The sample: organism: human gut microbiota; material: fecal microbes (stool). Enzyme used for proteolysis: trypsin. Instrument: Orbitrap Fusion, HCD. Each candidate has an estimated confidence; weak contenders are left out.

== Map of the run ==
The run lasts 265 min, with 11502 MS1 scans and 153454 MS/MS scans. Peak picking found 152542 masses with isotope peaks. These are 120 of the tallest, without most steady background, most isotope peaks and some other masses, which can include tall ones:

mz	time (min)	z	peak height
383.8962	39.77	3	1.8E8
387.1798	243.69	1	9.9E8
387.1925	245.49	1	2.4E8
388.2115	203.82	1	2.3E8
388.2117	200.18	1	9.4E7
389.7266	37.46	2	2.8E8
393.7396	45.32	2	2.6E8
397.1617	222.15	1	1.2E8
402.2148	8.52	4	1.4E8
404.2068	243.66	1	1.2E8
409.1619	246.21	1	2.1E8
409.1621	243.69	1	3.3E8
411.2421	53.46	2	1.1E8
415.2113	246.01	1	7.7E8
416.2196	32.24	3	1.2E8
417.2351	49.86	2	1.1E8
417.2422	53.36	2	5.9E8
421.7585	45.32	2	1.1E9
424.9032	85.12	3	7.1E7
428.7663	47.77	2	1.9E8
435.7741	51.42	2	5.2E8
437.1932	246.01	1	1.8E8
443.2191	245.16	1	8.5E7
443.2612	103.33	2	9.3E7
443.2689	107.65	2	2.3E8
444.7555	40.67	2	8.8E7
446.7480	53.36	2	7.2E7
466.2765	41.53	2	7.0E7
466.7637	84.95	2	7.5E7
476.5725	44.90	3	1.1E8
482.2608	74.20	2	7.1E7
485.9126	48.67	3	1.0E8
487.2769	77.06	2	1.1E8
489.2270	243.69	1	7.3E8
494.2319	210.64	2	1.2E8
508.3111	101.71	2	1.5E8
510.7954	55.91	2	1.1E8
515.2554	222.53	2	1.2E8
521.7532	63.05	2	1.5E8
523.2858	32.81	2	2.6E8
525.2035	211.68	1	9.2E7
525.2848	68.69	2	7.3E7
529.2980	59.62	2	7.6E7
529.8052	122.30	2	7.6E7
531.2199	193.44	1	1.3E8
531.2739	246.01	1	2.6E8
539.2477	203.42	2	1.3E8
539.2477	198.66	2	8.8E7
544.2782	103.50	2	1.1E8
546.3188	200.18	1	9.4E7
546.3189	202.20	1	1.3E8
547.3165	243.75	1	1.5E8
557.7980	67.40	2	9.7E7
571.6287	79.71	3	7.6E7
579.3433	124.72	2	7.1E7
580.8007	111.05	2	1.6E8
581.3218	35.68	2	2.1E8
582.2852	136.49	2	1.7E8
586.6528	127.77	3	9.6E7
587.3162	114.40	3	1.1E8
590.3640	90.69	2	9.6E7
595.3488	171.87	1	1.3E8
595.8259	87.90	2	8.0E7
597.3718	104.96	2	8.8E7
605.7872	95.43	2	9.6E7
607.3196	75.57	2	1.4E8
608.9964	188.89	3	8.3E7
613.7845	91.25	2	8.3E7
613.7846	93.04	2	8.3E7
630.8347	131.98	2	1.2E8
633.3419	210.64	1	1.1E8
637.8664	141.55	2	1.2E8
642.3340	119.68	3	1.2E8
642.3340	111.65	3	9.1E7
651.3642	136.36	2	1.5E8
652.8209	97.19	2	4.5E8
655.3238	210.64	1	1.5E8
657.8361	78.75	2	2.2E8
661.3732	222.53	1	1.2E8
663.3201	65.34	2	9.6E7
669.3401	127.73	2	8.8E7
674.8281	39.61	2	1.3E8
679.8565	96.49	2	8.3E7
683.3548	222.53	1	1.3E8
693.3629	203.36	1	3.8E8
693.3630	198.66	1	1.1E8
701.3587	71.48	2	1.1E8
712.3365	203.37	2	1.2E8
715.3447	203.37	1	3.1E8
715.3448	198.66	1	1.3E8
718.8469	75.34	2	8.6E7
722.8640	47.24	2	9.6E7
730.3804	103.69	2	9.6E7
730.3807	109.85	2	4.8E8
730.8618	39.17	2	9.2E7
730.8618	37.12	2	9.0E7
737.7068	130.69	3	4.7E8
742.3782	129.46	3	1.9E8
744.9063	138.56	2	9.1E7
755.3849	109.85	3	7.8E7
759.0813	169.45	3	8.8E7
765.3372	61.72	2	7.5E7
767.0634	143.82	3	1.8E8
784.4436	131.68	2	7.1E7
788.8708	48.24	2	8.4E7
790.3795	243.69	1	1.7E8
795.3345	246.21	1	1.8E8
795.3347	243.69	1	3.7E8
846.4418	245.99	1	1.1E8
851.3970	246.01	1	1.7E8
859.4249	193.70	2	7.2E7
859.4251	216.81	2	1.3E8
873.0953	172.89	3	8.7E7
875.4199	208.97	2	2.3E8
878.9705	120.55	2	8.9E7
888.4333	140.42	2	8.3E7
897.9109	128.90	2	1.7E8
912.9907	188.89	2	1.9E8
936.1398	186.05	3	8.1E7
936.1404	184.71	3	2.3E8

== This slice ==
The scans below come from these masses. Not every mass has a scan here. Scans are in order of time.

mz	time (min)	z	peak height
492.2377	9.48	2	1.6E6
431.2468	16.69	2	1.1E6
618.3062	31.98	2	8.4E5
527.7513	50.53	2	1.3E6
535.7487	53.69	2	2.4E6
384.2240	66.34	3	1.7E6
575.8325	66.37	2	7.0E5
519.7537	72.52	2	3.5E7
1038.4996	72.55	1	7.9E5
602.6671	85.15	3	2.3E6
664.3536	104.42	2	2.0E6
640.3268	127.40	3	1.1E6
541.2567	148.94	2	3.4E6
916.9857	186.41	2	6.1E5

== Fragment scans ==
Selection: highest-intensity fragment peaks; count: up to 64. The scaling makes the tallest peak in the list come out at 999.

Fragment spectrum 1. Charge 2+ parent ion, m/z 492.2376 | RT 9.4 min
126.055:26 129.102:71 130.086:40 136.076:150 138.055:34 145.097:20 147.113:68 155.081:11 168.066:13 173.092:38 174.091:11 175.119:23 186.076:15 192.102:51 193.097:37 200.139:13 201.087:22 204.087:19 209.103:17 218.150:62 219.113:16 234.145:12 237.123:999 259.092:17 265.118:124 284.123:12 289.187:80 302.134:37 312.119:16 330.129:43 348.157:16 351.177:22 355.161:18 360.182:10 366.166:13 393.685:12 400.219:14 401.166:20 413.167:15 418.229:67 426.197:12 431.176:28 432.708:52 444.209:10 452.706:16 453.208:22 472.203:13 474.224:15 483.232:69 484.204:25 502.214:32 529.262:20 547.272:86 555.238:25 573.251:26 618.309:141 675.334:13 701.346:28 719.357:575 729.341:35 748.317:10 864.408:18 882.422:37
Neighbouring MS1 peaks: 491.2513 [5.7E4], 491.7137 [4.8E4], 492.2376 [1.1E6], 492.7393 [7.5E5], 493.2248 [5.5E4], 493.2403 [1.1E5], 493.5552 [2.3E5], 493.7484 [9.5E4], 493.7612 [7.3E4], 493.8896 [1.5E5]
Candidates, best first:
* TYTAEEAAK | 0.99
Matched peaks: 129.102 y1-18; 130.086 y1-17; 136.076 immonium Y; 145.097 int(TA-28); 147.113 y1; 155.081 int(TA-18); 173.092 int(TA); 200.139 y2-18; 201.087 int(AE); 218.150 y2; 237.123 a2; 259.092 int(EE); 265.118 b2; 284.123 int(TAE-18); 289.187 y3; 302.134 int(TAE); 312.119 int(AEE-18); 330.129 int(AEE); 348.157 b3-18; 351.177 y7-18^2; 360.182 y7^2; 366.166 b3; 400.219 y4-18; 401.166 int(AEEA); 418.229 y4; 431.176 int(TAEE); 432.708 y8-18^2; 483.232 parent-18^2; 529.262 y5-18; 547.272 y5; 618.309 y6; 701.346 y7-18; 719.357 y7; 748.317 b7-18; 864.408 y8-18; 882.422 y8

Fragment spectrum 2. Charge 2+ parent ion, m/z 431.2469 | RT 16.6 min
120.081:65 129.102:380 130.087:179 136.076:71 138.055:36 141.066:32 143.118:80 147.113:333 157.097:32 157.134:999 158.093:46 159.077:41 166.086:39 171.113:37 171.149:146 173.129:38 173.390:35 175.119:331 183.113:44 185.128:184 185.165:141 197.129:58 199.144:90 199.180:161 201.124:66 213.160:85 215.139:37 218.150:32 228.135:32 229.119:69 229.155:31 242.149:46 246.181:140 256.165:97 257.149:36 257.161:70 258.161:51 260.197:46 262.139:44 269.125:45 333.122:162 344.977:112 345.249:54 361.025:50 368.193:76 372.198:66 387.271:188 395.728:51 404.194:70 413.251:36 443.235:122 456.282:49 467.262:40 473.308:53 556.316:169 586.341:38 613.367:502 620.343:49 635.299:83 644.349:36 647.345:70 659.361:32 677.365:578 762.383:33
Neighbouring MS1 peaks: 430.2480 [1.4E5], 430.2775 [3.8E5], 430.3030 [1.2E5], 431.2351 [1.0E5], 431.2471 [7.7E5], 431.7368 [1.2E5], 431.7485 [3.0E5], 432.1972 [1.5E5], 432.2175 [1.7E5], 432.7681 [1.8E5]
Candidates, best first:
* ALGM(ox)QVVK | 0.99
Matched peaks: 129.102 y1-18; 130.087 y1-17; 147.113 y1; 157.134 a2; 185.128 b2; 229.155 y2-17; 242.149 b3; 246.181 y2; 333.122 int(GM(ox)Q); 345.249 y3; 395.728 y7^2; 456.282 y4-17; 473.308 y4; 613.367 y6-64; 620.343 y5; 677.365 y6

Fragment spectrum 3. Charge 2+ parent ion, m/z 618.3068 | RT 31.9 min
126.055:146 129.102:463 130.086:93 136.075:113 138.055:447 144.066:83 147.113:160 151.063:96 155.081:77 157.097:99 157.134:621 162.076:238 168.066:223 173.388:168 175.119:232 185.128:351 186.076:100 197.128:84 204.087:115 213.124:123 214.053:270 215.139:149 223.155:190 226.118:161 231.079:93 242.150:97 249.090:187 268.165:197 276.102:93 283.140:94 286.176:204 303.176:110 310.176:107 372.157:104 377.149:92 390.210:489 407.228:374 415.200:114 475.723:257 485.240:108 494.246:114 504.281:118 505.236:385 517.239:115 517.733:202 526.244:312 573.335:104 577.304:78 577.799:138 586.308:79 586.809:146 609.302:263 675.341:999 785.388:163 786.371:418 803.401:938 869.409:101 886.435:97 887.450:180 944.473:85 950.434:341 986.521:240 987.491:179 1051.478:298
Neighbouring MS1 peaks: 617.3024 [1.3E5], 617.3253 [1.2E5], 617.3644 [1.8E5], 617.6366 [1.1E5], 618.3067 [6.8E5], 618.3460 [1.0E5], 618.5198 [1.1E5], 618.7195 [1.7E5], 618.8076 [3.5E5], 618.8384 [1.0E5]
Candidates, best first:
* ALTM(ox)QGLDSQR | 0.99
Matched peaks: 157.134 a2; 175.119 y1; 185.128 b2; 197.128 int(LT-18); 215.139 int(LT); 231.079 int(TM(ox)-18); 249.090 int(TM(ox)); 268.165 b3-18; 276.102 int(M(ox)Q); 286.176 b3; 303.176 y2; 377.149 int(TM(ox)Q); 390.210 y3; 415.200 b4-18; 475.723 y8^2; 494.246 y9-64^2; 505.236 y4; 517.239 y9-18^2; 517.733 y9-17^2; 526.244 y9^2; 586.308 parent-64^2; 609.302 parent-18^2; 675.341 y6; 785.388 y7-18; 786.371 y7-17; 803.401 y7; 886.435 y8-64; 950.434 y8; 987.491 y9-64; 1051.478 y9

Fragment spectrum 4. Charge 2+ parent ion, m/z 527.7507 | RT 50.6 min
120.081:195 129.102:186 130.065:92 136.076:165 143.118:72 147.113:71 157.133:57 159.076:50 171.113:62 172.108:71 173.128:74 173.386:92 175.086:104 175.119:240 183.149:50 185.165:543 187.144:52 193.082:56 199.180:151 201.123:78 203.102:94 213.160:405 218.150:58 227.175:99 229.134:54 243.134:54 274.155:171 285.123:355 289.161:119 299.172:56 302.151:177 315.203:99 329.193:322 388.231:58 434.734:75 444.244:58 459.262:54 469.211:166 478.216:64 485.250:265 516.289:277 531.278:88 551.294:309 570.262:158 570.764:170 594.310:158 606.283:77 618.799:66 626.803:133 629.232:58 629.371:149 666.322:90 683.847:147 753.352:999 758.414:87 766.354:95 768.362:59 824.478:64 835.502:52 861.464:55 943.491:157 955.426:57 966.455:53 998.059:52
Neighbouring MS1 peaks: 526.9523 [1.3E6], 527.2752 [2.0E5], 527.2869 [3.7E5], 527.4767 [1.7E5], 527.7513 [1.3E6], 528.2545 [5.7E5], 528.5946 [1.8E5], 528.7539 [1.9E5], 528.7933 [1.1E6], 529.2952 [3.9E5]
Candidates, best first:
* VW(ox)SDYVGGR | 0.90
Matched peaks: 136.076 immonium Y; 175.119 y1; 274.155 a2; 289.161 y3; 302.151 b2; 388.231 y4; 469.211 y8-18^2; 478.216 y8^2; 551.294 y5; 666.322 y6; 753.352 y7; 955.426 y8

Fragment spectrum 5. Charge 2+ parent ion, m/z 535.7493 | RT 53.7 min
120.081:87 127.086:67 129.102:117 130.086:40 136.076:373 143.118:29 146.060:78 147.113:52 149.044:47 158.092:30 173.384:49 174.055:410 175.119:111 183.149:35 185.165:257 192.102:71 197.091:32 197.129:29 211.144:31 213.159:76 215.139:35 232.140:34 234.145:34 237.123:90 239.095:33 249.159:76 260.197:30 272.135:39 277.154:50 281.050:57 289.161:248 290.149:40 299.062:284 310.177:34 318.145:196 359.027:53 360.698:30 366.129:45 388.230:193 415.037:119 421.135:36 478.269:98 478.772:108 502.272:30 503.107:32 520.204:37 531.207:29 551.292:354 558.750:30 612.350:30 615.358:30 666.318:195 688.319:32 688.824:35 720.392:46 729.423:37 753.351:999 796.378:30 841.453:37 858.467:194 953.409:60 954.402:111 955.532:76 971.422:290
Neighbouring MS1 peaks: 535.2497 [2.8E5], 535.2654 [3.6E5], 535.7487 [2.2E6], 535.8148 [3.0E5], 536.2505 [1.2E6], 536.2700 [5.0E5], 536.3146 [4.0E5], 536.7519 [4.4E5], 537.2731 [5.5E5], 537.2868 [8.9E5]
Relative to scan 4, the neutral mass is about 16.00 Da heavier. The peaks in common include that scan's y1, y3, y4, y5, y6 and y7. Moved by the same mass: that scan's b2 to 318.145, y8 to 971.422.
Candidates, best first:
* VW(diox)SDYVGGR | 0.90
Matched peaks: 136.076 immonium Y; 158.092 y1-17; 175.119 y1; 232.140 y2; 272.135 y3-17; 289.161 y3; 290.149 a2; 318.145 b2; 366.129 int(SDY); 388.230 y4; 421.135 int(W(diox)SD); 520.204 b4; 551.292 y5; 666.318 y6; 753.351 y7; 953.409 y8-18; 954.402 y8-17; 971.422 y8

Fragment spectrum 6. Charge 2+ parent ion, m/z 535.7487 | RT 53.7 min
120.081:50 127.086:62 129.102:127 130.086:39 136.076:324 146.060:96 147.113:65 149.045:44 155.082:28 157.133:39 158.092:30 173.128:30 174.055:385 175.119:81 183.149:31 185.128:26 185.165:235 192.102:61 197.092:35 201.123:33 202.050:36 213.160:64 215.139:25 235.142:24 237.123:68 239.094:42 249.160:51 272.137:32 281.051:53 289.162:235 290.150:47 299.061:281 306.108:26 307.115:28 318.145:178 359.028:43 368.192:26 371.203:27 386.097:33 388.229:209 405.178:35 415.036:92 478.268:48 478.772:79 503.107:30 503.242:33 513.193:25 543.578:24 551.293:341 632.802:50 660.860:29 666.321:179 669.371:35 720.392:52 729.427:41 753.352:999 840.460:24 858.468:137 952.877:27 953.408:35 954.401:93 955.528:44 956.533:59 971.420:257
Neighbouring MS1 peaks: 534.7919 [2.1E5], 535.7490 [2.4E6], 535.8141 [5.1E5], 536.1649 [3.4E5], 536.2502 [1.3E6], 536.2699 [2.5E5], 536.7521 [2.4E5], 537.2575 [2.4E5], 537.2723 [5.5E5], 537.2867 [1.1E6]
Same precursor as scan 5 and at about the same time. Shared peaks include that scan's b2, y1, y3, y4, y5, y6, y7 and y8.
Candidates, best first:
* VW(diox)SDYVGGR | 0.90
Matched peaks: 136.076 immonium Y; 158.092 y1-17; 175.119 y1; 272.137 y3-17; 289.162 y3; 290.150 a2; 306.108 int(W(diox)S); 318.145 b2; 371.203 y4-17; 388.229 y4; 405.178 b3; 551.293 y5; 666.321 y6; 753.352 y7; 953.408 y8-18; 954.401 y8-17; 971.420 y8

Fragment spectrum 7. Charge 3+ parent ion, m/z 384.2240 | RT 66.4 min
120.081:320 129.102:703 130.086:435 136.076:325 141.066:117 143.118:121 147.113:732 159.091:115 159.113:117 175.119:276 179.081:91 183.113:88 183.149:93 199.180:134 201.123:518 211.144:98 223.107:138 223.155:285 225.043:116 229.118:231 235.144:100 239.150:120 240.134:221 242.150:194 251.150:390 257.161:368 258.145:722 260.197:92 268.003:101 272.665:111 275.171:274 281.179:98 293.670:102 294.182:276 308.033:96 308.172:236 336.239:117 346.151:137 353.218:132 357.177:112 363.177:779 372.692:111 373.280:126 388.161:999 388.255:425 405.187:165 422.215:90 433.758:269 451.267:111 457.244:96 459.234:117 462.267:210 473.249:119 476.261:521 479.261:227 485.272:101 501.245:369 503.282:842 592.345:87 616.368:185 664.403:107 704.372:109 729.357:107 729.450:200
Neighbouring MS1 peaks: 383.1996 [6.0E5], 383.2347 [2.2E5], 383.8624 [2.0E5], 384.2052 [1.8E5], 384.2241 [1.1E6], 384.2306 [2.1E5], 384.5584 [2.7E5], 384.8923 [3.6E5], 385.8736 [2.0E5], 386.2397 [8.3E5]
Candidates, best first:
* NGIHIIDLQK | 0.99
Matched peaks: 129.102 y1-18; 130.086 y1-17; 147.113 y1; 257.161 a3; 258.145 y2-17; 275.171 y2; 308.172 int(GIH); 357.177 int(DLQ); 388.255 y3; 405.187 b4-17; 422.215 b4; 433.758 y7^2; 479.261 int(HIID); 485.272 y4-18; 503.282 y4; 616.368 y5; 729.450 y6

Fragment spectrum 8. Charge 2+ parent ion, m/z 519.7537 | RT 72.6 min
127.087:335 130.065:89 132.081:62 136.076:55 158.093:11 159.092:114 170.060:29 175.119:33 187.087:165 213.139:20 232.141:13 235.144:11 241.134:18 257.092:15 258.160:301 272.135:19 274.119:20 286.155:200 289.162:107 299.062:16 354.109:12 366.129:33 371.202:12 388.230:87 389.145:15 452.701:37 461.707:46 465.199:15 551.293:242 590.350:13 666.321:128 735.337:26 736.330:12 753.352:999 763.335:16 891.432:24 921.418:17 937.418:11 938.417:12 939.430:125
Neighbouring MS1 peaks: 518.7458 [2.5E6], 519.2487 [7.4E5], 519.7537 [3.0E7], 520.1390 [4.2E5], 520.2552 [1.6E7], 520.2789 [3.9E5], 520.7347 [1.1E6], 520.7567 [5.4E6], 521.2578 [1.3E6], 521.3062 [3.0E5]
Compared with scan 4, the neutral mass is about 15.99 Da lighter. The peaks in common include scan 4's y1, y3, y4, y5, y6 and y7. Shifted by that mass: that scan's b2 to 286.155, y8 to 939.430.
Candidates, best first:
* VWSDYVGGR | 0.99
Matched peaks: 136.076 immonium Y; 158.093 y1-17; 159.092 immonium W; 175.119 y1; 232.141 y2; 258.160 a2; 272.135 y3-17; 274.119 int(WS); 286.155 b2; 289.162 y3; 366.129 int(SDY); 371.202 y4-17; 388.230 y4; 389.145 int(WSD); 461.707 y8-17^2; 465.199 int(SDYV); 551.293 y5; 666.321 y6; 735.337 y7-18; 736.330 y7-17; 753.352 y7; 921.418 y8-18; 939.430 y8

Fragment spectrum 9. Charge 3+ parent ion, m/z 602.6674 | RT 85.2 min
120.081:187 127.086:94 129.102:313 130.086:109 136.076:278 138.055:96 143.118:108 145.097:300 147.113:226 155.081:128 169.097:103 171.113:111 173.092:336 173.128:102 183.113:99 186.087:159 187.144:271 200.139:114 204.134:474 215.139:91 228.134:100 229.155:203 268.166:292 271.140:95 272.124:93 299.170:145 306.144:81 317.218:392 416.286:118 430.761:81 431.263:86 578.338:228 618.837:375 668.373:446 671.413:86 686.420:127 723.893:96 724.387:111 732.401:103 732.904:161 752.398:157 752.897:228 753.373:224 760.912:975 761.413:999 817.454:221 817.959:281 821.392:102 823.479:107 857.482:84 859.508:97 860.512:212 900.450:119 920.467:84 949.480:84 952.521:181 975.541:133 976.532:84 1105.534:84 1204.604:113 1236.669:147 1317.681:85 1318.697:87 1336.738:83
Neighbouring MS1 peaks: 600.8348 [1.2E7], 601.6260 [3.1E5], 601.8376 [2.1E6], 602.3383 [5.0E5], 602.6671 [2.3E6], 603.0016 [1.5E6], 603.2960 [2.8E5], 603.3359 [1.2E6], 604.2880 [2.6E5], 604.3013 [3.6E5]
Candidates, best first:
* ATIGQVGNIEHGNVVIGK | 0.99
Matched peaks: 129.102 y1-18; 130.086 y1-17; 143.118 int(IG-28); 145.097 a2; 147.113 y1; 155.081 b2-18; 171.113 int(IG); 173.092 b2; 186.087 int(GQ); 187.144 int(TI-28); 200.139 int(QV-28); 204.134 y2; 215.139 int(TI); 228.134 int(QV); 268.166 b3-18; 271.140 int(VGN); 299.170 int(IGQ); 317.218 y3; 416.286 y4; 618.837 y12^2; 668.373 y13^2; 686.420 y7; 723.893 y14-17^2; 732.401 y14^2; 732.904 y14^2 M+1; 752.398 y15-17^2; 752.897 y15-17^2 M+1; 760.912 y15^2; 761.413 y15^2 M+1; 817.454 y16^2; 817.959 y16^2 M+1; 823.479 y8; 952.521 y9; 1236.669 y12

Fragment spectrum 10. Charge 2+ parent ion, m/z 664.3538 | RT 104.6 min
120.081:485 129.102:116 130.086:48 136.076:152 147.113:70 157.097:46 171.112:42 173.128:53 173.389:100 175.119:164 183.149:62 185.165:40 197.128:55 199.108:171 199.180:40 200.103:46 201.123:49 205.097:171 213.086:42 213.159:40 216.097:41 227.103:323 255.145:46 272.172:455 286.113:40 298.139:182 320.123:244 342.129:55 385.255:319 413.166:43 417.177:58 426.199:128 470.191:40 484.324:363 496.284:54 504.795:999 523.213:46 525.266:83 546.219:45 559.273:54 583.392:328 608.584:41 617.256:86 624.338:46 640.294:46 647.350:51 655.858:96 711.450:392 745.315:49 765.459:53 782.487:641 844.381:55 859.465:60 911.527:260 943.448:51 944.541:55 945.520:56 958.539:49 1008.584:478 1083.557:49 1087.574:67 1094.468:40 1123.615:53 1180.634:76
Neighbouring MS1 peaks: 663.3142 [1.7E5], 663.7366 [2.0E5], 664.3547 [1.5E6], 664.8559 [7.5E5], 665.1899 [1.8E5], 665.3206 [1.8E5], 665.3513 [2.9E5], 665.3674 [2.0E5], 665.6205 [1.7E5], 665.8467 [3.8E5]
Candidates, best first:
* FGDPEAQVVLPR | 0.99
Matched peaks: 120.081 immonium F; 175.119 y1; 185.165 int(VL-28); 199.108 int(PE-28); 200.103 int(AQ); 205.097 b2; 213.086 int(DP); 213.159 int(VL); 227.103 int(PE); 255.145 y2-17; 272.172 y2; 298.139 int(PEA); 320.123 b3; 342.129 int(DPE); 385.255 y3; 413.166 int(DPEA); 417.177 b4; 426.199 int(PEAQ); 484.324 y4; 496.284 y9-17^2; 504.795 y9^2; 525.266 int(PEAQV); 546.219 b5; 583.392 y5; 617.256 b6; 624.338 int(PEAQVV); 711.450 y6; 745.315 b7; 765.459 y7-17; 782.487 y7; 844.381 b8; 911.527 y8; 943.448 b9; 1008.584 y9; 1123.615 y10; 1180.634 y11

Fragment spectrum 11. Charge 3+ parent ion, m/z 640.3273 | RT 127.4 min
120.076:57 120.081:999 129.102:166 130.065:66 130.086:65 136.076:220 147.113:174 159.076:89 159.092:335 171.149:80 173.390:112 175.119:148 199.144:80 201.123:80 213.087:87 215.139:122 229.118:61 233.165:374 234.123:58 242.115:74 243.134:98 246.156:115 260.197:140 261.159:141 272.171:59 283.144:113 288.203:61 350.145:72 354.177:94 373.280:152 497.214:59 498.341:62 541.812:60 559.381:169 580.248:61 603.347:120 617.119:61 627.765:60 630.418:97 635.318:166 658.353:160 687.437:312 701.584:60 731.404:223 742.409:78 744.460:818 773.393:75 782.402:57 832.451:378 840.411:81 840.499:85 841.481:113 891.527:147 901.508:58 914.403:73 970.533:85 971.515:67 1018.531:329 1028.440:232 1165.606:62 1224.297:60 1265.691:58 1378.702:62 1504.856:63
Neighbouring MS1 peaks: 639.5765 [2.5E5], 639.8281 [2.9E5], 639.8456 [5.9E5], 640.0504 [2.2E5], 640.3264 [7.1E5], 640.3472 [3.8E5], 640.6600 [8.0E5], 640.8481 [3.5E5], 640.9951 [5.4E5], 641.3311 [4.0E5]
Candidates, best first:
* GTTPHDFTGNFGGASVLLK | 0.99
Matched peaks: 120.081 immonium F; 129.102 y1-18; 130.086 y1-17; 147.113 y1; 159.076 b2; 242.115 b3-18; 260.197 y2; 350.145 int(PHD); 373.280 y3; 497.214 int(PHDF); 559.381 y5; 630.418 y6; 687.437 y7; 744.460 y8; 773.393 y15-17^2; 891.527 y9; 914.403 b9; 1028.440 b10

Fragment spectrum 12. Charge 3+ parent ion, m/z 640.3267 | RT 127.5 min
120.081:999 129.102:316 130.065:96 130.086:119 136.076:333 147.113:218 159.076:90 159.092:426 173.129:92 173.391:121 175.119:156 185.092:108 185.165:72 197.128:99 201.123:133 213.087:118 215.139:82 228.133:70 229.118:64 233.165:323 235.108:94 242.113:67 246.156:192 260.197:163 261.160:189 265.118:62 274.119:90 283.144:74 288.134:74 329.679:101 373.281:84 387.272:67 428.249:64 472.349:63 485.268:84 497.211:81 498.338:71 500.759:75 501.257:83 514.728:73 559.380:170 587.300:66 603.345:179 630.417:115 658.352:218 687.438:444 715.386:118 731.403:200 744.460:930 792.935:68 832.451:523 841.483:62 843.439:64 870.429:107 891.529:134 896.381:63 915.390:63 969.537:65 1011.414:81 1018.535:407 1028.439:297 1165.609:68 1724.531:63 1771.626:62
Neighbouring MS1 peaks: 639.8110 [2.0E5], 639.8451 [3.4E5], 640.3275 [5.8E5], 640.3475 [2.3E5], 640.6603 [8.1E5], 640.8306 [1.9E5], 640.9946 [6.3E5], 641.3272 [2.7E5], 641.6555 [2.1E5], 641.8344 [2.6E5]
Same precursor as scan 11 and at about the same time. The peaks in common include that scan's y1, y2, y3, y5, y6, y7, y8 and y9.
Candidates, best first:
* GTTPHDFTGNFGGASVLLK | 0.99
Matched peaks: 120.081 immonium F; 129.102 y1-18; 130.086 y1-17; 147.113 y1; 159.076 b2; 242.113 b3-18; 260.197 y2; 373.281 y3; 472.349 y4; 497.211 int(PHDF); 514.728 b10^2; 559.380 y5; 630.417 y6; 687.438 y7; 744.460 y8; 891.529 y9; 896.381 b9-18; 1011.414 b10-17; 1028.439 b10

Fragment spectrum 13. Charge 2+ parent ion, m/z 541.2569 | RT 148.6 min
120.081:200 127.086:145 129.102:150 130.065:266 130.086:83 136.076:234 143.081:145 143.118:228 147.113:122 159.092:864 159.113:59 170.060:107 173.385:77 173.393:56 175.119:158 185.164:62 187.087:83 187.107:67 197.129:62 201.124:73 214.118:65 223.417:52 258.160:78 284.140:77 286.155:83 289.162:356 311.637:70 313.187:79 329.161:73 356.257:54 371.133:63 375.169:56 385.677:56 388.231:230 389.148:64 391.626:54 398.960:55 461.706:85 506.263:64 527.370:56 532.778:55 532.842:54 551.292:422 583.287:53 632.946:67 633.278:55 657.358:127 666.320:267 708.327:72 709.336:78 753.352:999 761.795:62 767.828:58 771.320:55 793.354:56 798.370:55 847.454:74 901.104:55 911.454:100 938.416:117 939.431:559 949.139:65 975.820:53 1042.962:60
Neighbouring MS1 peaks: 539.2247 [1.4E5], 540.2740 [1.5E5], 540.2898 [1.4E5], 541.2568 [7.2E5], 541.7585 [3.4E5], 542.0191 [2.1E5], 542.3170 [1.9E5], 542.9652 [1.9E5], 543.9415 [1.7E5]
Against scan 8, the neutral mass is about 43.01 Da heavier. Shared peaks include that scan's y1, y3, y4, y5, y6, y7 and y8. Moved by the same mass: that scan's b2 to 329.161.
Candidates, best first:
* (carb)-VWSDYVGGR | 0.90
Matched peaks: 136.076 immonium Y; 143.081 b1; 159.092 immonium W; 175.119 y1; 214.118 int(VGG); 289.162 y3; 329.161 b2; 371.133 int(WSD-18); 388.231 y4; 389.148 int(WSD); 461.706 y8-17^2; 551.292 y5; 666.320 y6; 753.352 y7; 793.354 b6; 939.431 y8

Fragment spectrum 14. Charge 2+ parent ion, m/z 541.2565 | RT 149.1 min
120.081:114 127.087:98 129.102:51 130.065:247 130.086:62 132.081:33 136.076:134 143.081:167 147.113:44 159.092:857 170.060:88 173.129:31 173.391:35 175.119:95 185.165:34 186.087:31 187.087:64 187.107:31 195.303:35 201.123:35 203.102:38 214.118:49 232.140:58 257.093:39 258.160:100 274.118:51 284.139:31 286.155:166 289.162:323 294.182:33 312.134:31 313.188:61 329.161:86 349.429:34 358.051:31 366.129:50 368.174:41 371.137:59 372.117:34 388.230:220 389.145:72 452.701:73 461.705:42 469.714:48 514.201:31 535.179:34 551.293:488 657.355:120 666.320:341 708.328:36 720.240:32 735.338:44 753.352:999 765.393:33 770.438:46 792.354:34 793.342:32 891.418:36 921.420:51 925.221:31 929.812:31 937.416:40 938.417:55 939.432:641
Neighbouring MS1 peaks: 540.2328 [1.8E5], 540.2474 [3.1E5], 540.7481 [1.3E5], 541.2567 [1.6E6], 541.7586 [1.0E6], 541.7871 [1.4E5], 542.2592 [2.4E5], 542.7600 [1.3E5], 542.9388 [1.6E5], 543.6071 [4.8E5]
The same precursor as scan 13. Shared peaks include that scan's b2, y1, y3, y4, y5, y6, y7 and y8.
Candidates, best first:
* (carb)-VWSDYVGGR | 0.80
* something unlisted | 0.20
Matched peaks: 136.076 immonium Y; 143.081 b1; 159.092 immonium W; 175.119 y1; 214.118 int(VGG); 232.140 y2; 274.118 int(WS); 289.162 y3; 329.161 b2; 366.129 int(SDY); 368.174 y7-18^2; 371.137 int(WSD-18); 388.230 y4; 389.145 int(WSD); 461.705 y8-17^2; 551.293 y5; 666.320 y6; 735.338 y7-18; 753.352 y7; 921.420 y8-18; 939.432 y8

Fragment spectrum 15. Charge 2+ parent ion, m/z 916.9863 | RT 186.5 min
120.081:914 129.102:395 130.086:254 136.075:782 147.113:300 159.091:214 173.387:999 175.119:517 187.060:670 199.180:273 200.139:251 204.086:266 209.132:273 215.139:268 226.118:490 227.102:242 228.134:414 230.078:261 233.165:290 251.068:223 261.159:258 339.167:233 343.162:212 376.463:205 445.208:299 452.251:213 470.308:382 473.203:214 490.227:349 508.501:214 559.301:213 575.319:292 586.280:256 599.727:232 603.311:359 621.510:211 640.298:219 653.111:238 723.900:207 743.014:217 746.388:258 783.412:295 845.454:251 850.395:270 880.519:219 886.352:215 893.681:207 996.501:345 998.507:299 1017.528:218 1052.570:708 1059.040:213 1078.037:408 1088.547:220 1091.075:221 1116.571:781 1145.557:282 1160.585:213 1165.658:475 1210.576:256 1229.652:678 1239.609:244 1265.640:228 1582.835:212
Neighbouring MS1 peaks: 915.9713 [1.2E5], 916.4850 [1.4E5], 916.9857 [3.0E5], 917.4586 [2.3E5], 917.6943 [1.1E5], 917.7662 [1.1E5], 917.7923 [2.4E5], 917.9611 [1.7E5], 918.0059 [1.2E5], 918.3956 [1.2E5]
Candidates, best first:
* LFDNILGDVVEM(ox)PVVR via the M+1 peak | 0.99
Matched peaks: 120.081 immonium F; 175.119 y1; 233.165 a2; 261.159 b2; 343.162 int(DNI); 470.308 y4; 473.203 b4-17; 490.227 b4; 575.319 a5; 586.280 b5-17; 603.311 b5; 746.388 y6; 845.454 y7; 880.519 y8-64; 1052.570 y10-64; 1116.571 y10; 1165.658 y11-64; 1229.652 y11

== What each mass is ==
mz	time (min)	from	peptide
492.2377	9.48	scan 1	TYTAEEAAK
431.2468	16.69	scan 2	ALGM(ox)QVVK
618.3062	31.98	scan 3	ALTM(ox)QGLDSQR
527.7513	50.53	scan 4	VW(ox)SDYVGGR
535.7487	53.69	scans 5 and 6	VW(diox)SDYVGGR
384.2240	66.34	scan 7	NGIHIIDLQK
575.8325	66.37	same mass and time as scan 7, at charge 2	NGIHIIDLQK
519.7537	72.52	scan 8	VWSDYVGGR
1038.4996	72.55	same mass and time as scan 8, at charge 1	VWSDYVGGR
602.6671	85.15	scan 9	ATIGQVGNIEHGNVVIGK
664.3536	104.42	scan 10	FGDPEAQVVLPR
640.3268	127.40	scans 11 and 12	GTTPHDFTGNFGGASVLLK
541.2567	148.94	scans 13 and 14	(carb)-VWSDYVGGR
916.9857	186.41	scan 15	LFDNILGDVVEM(ox)PVVR via the M+1 peak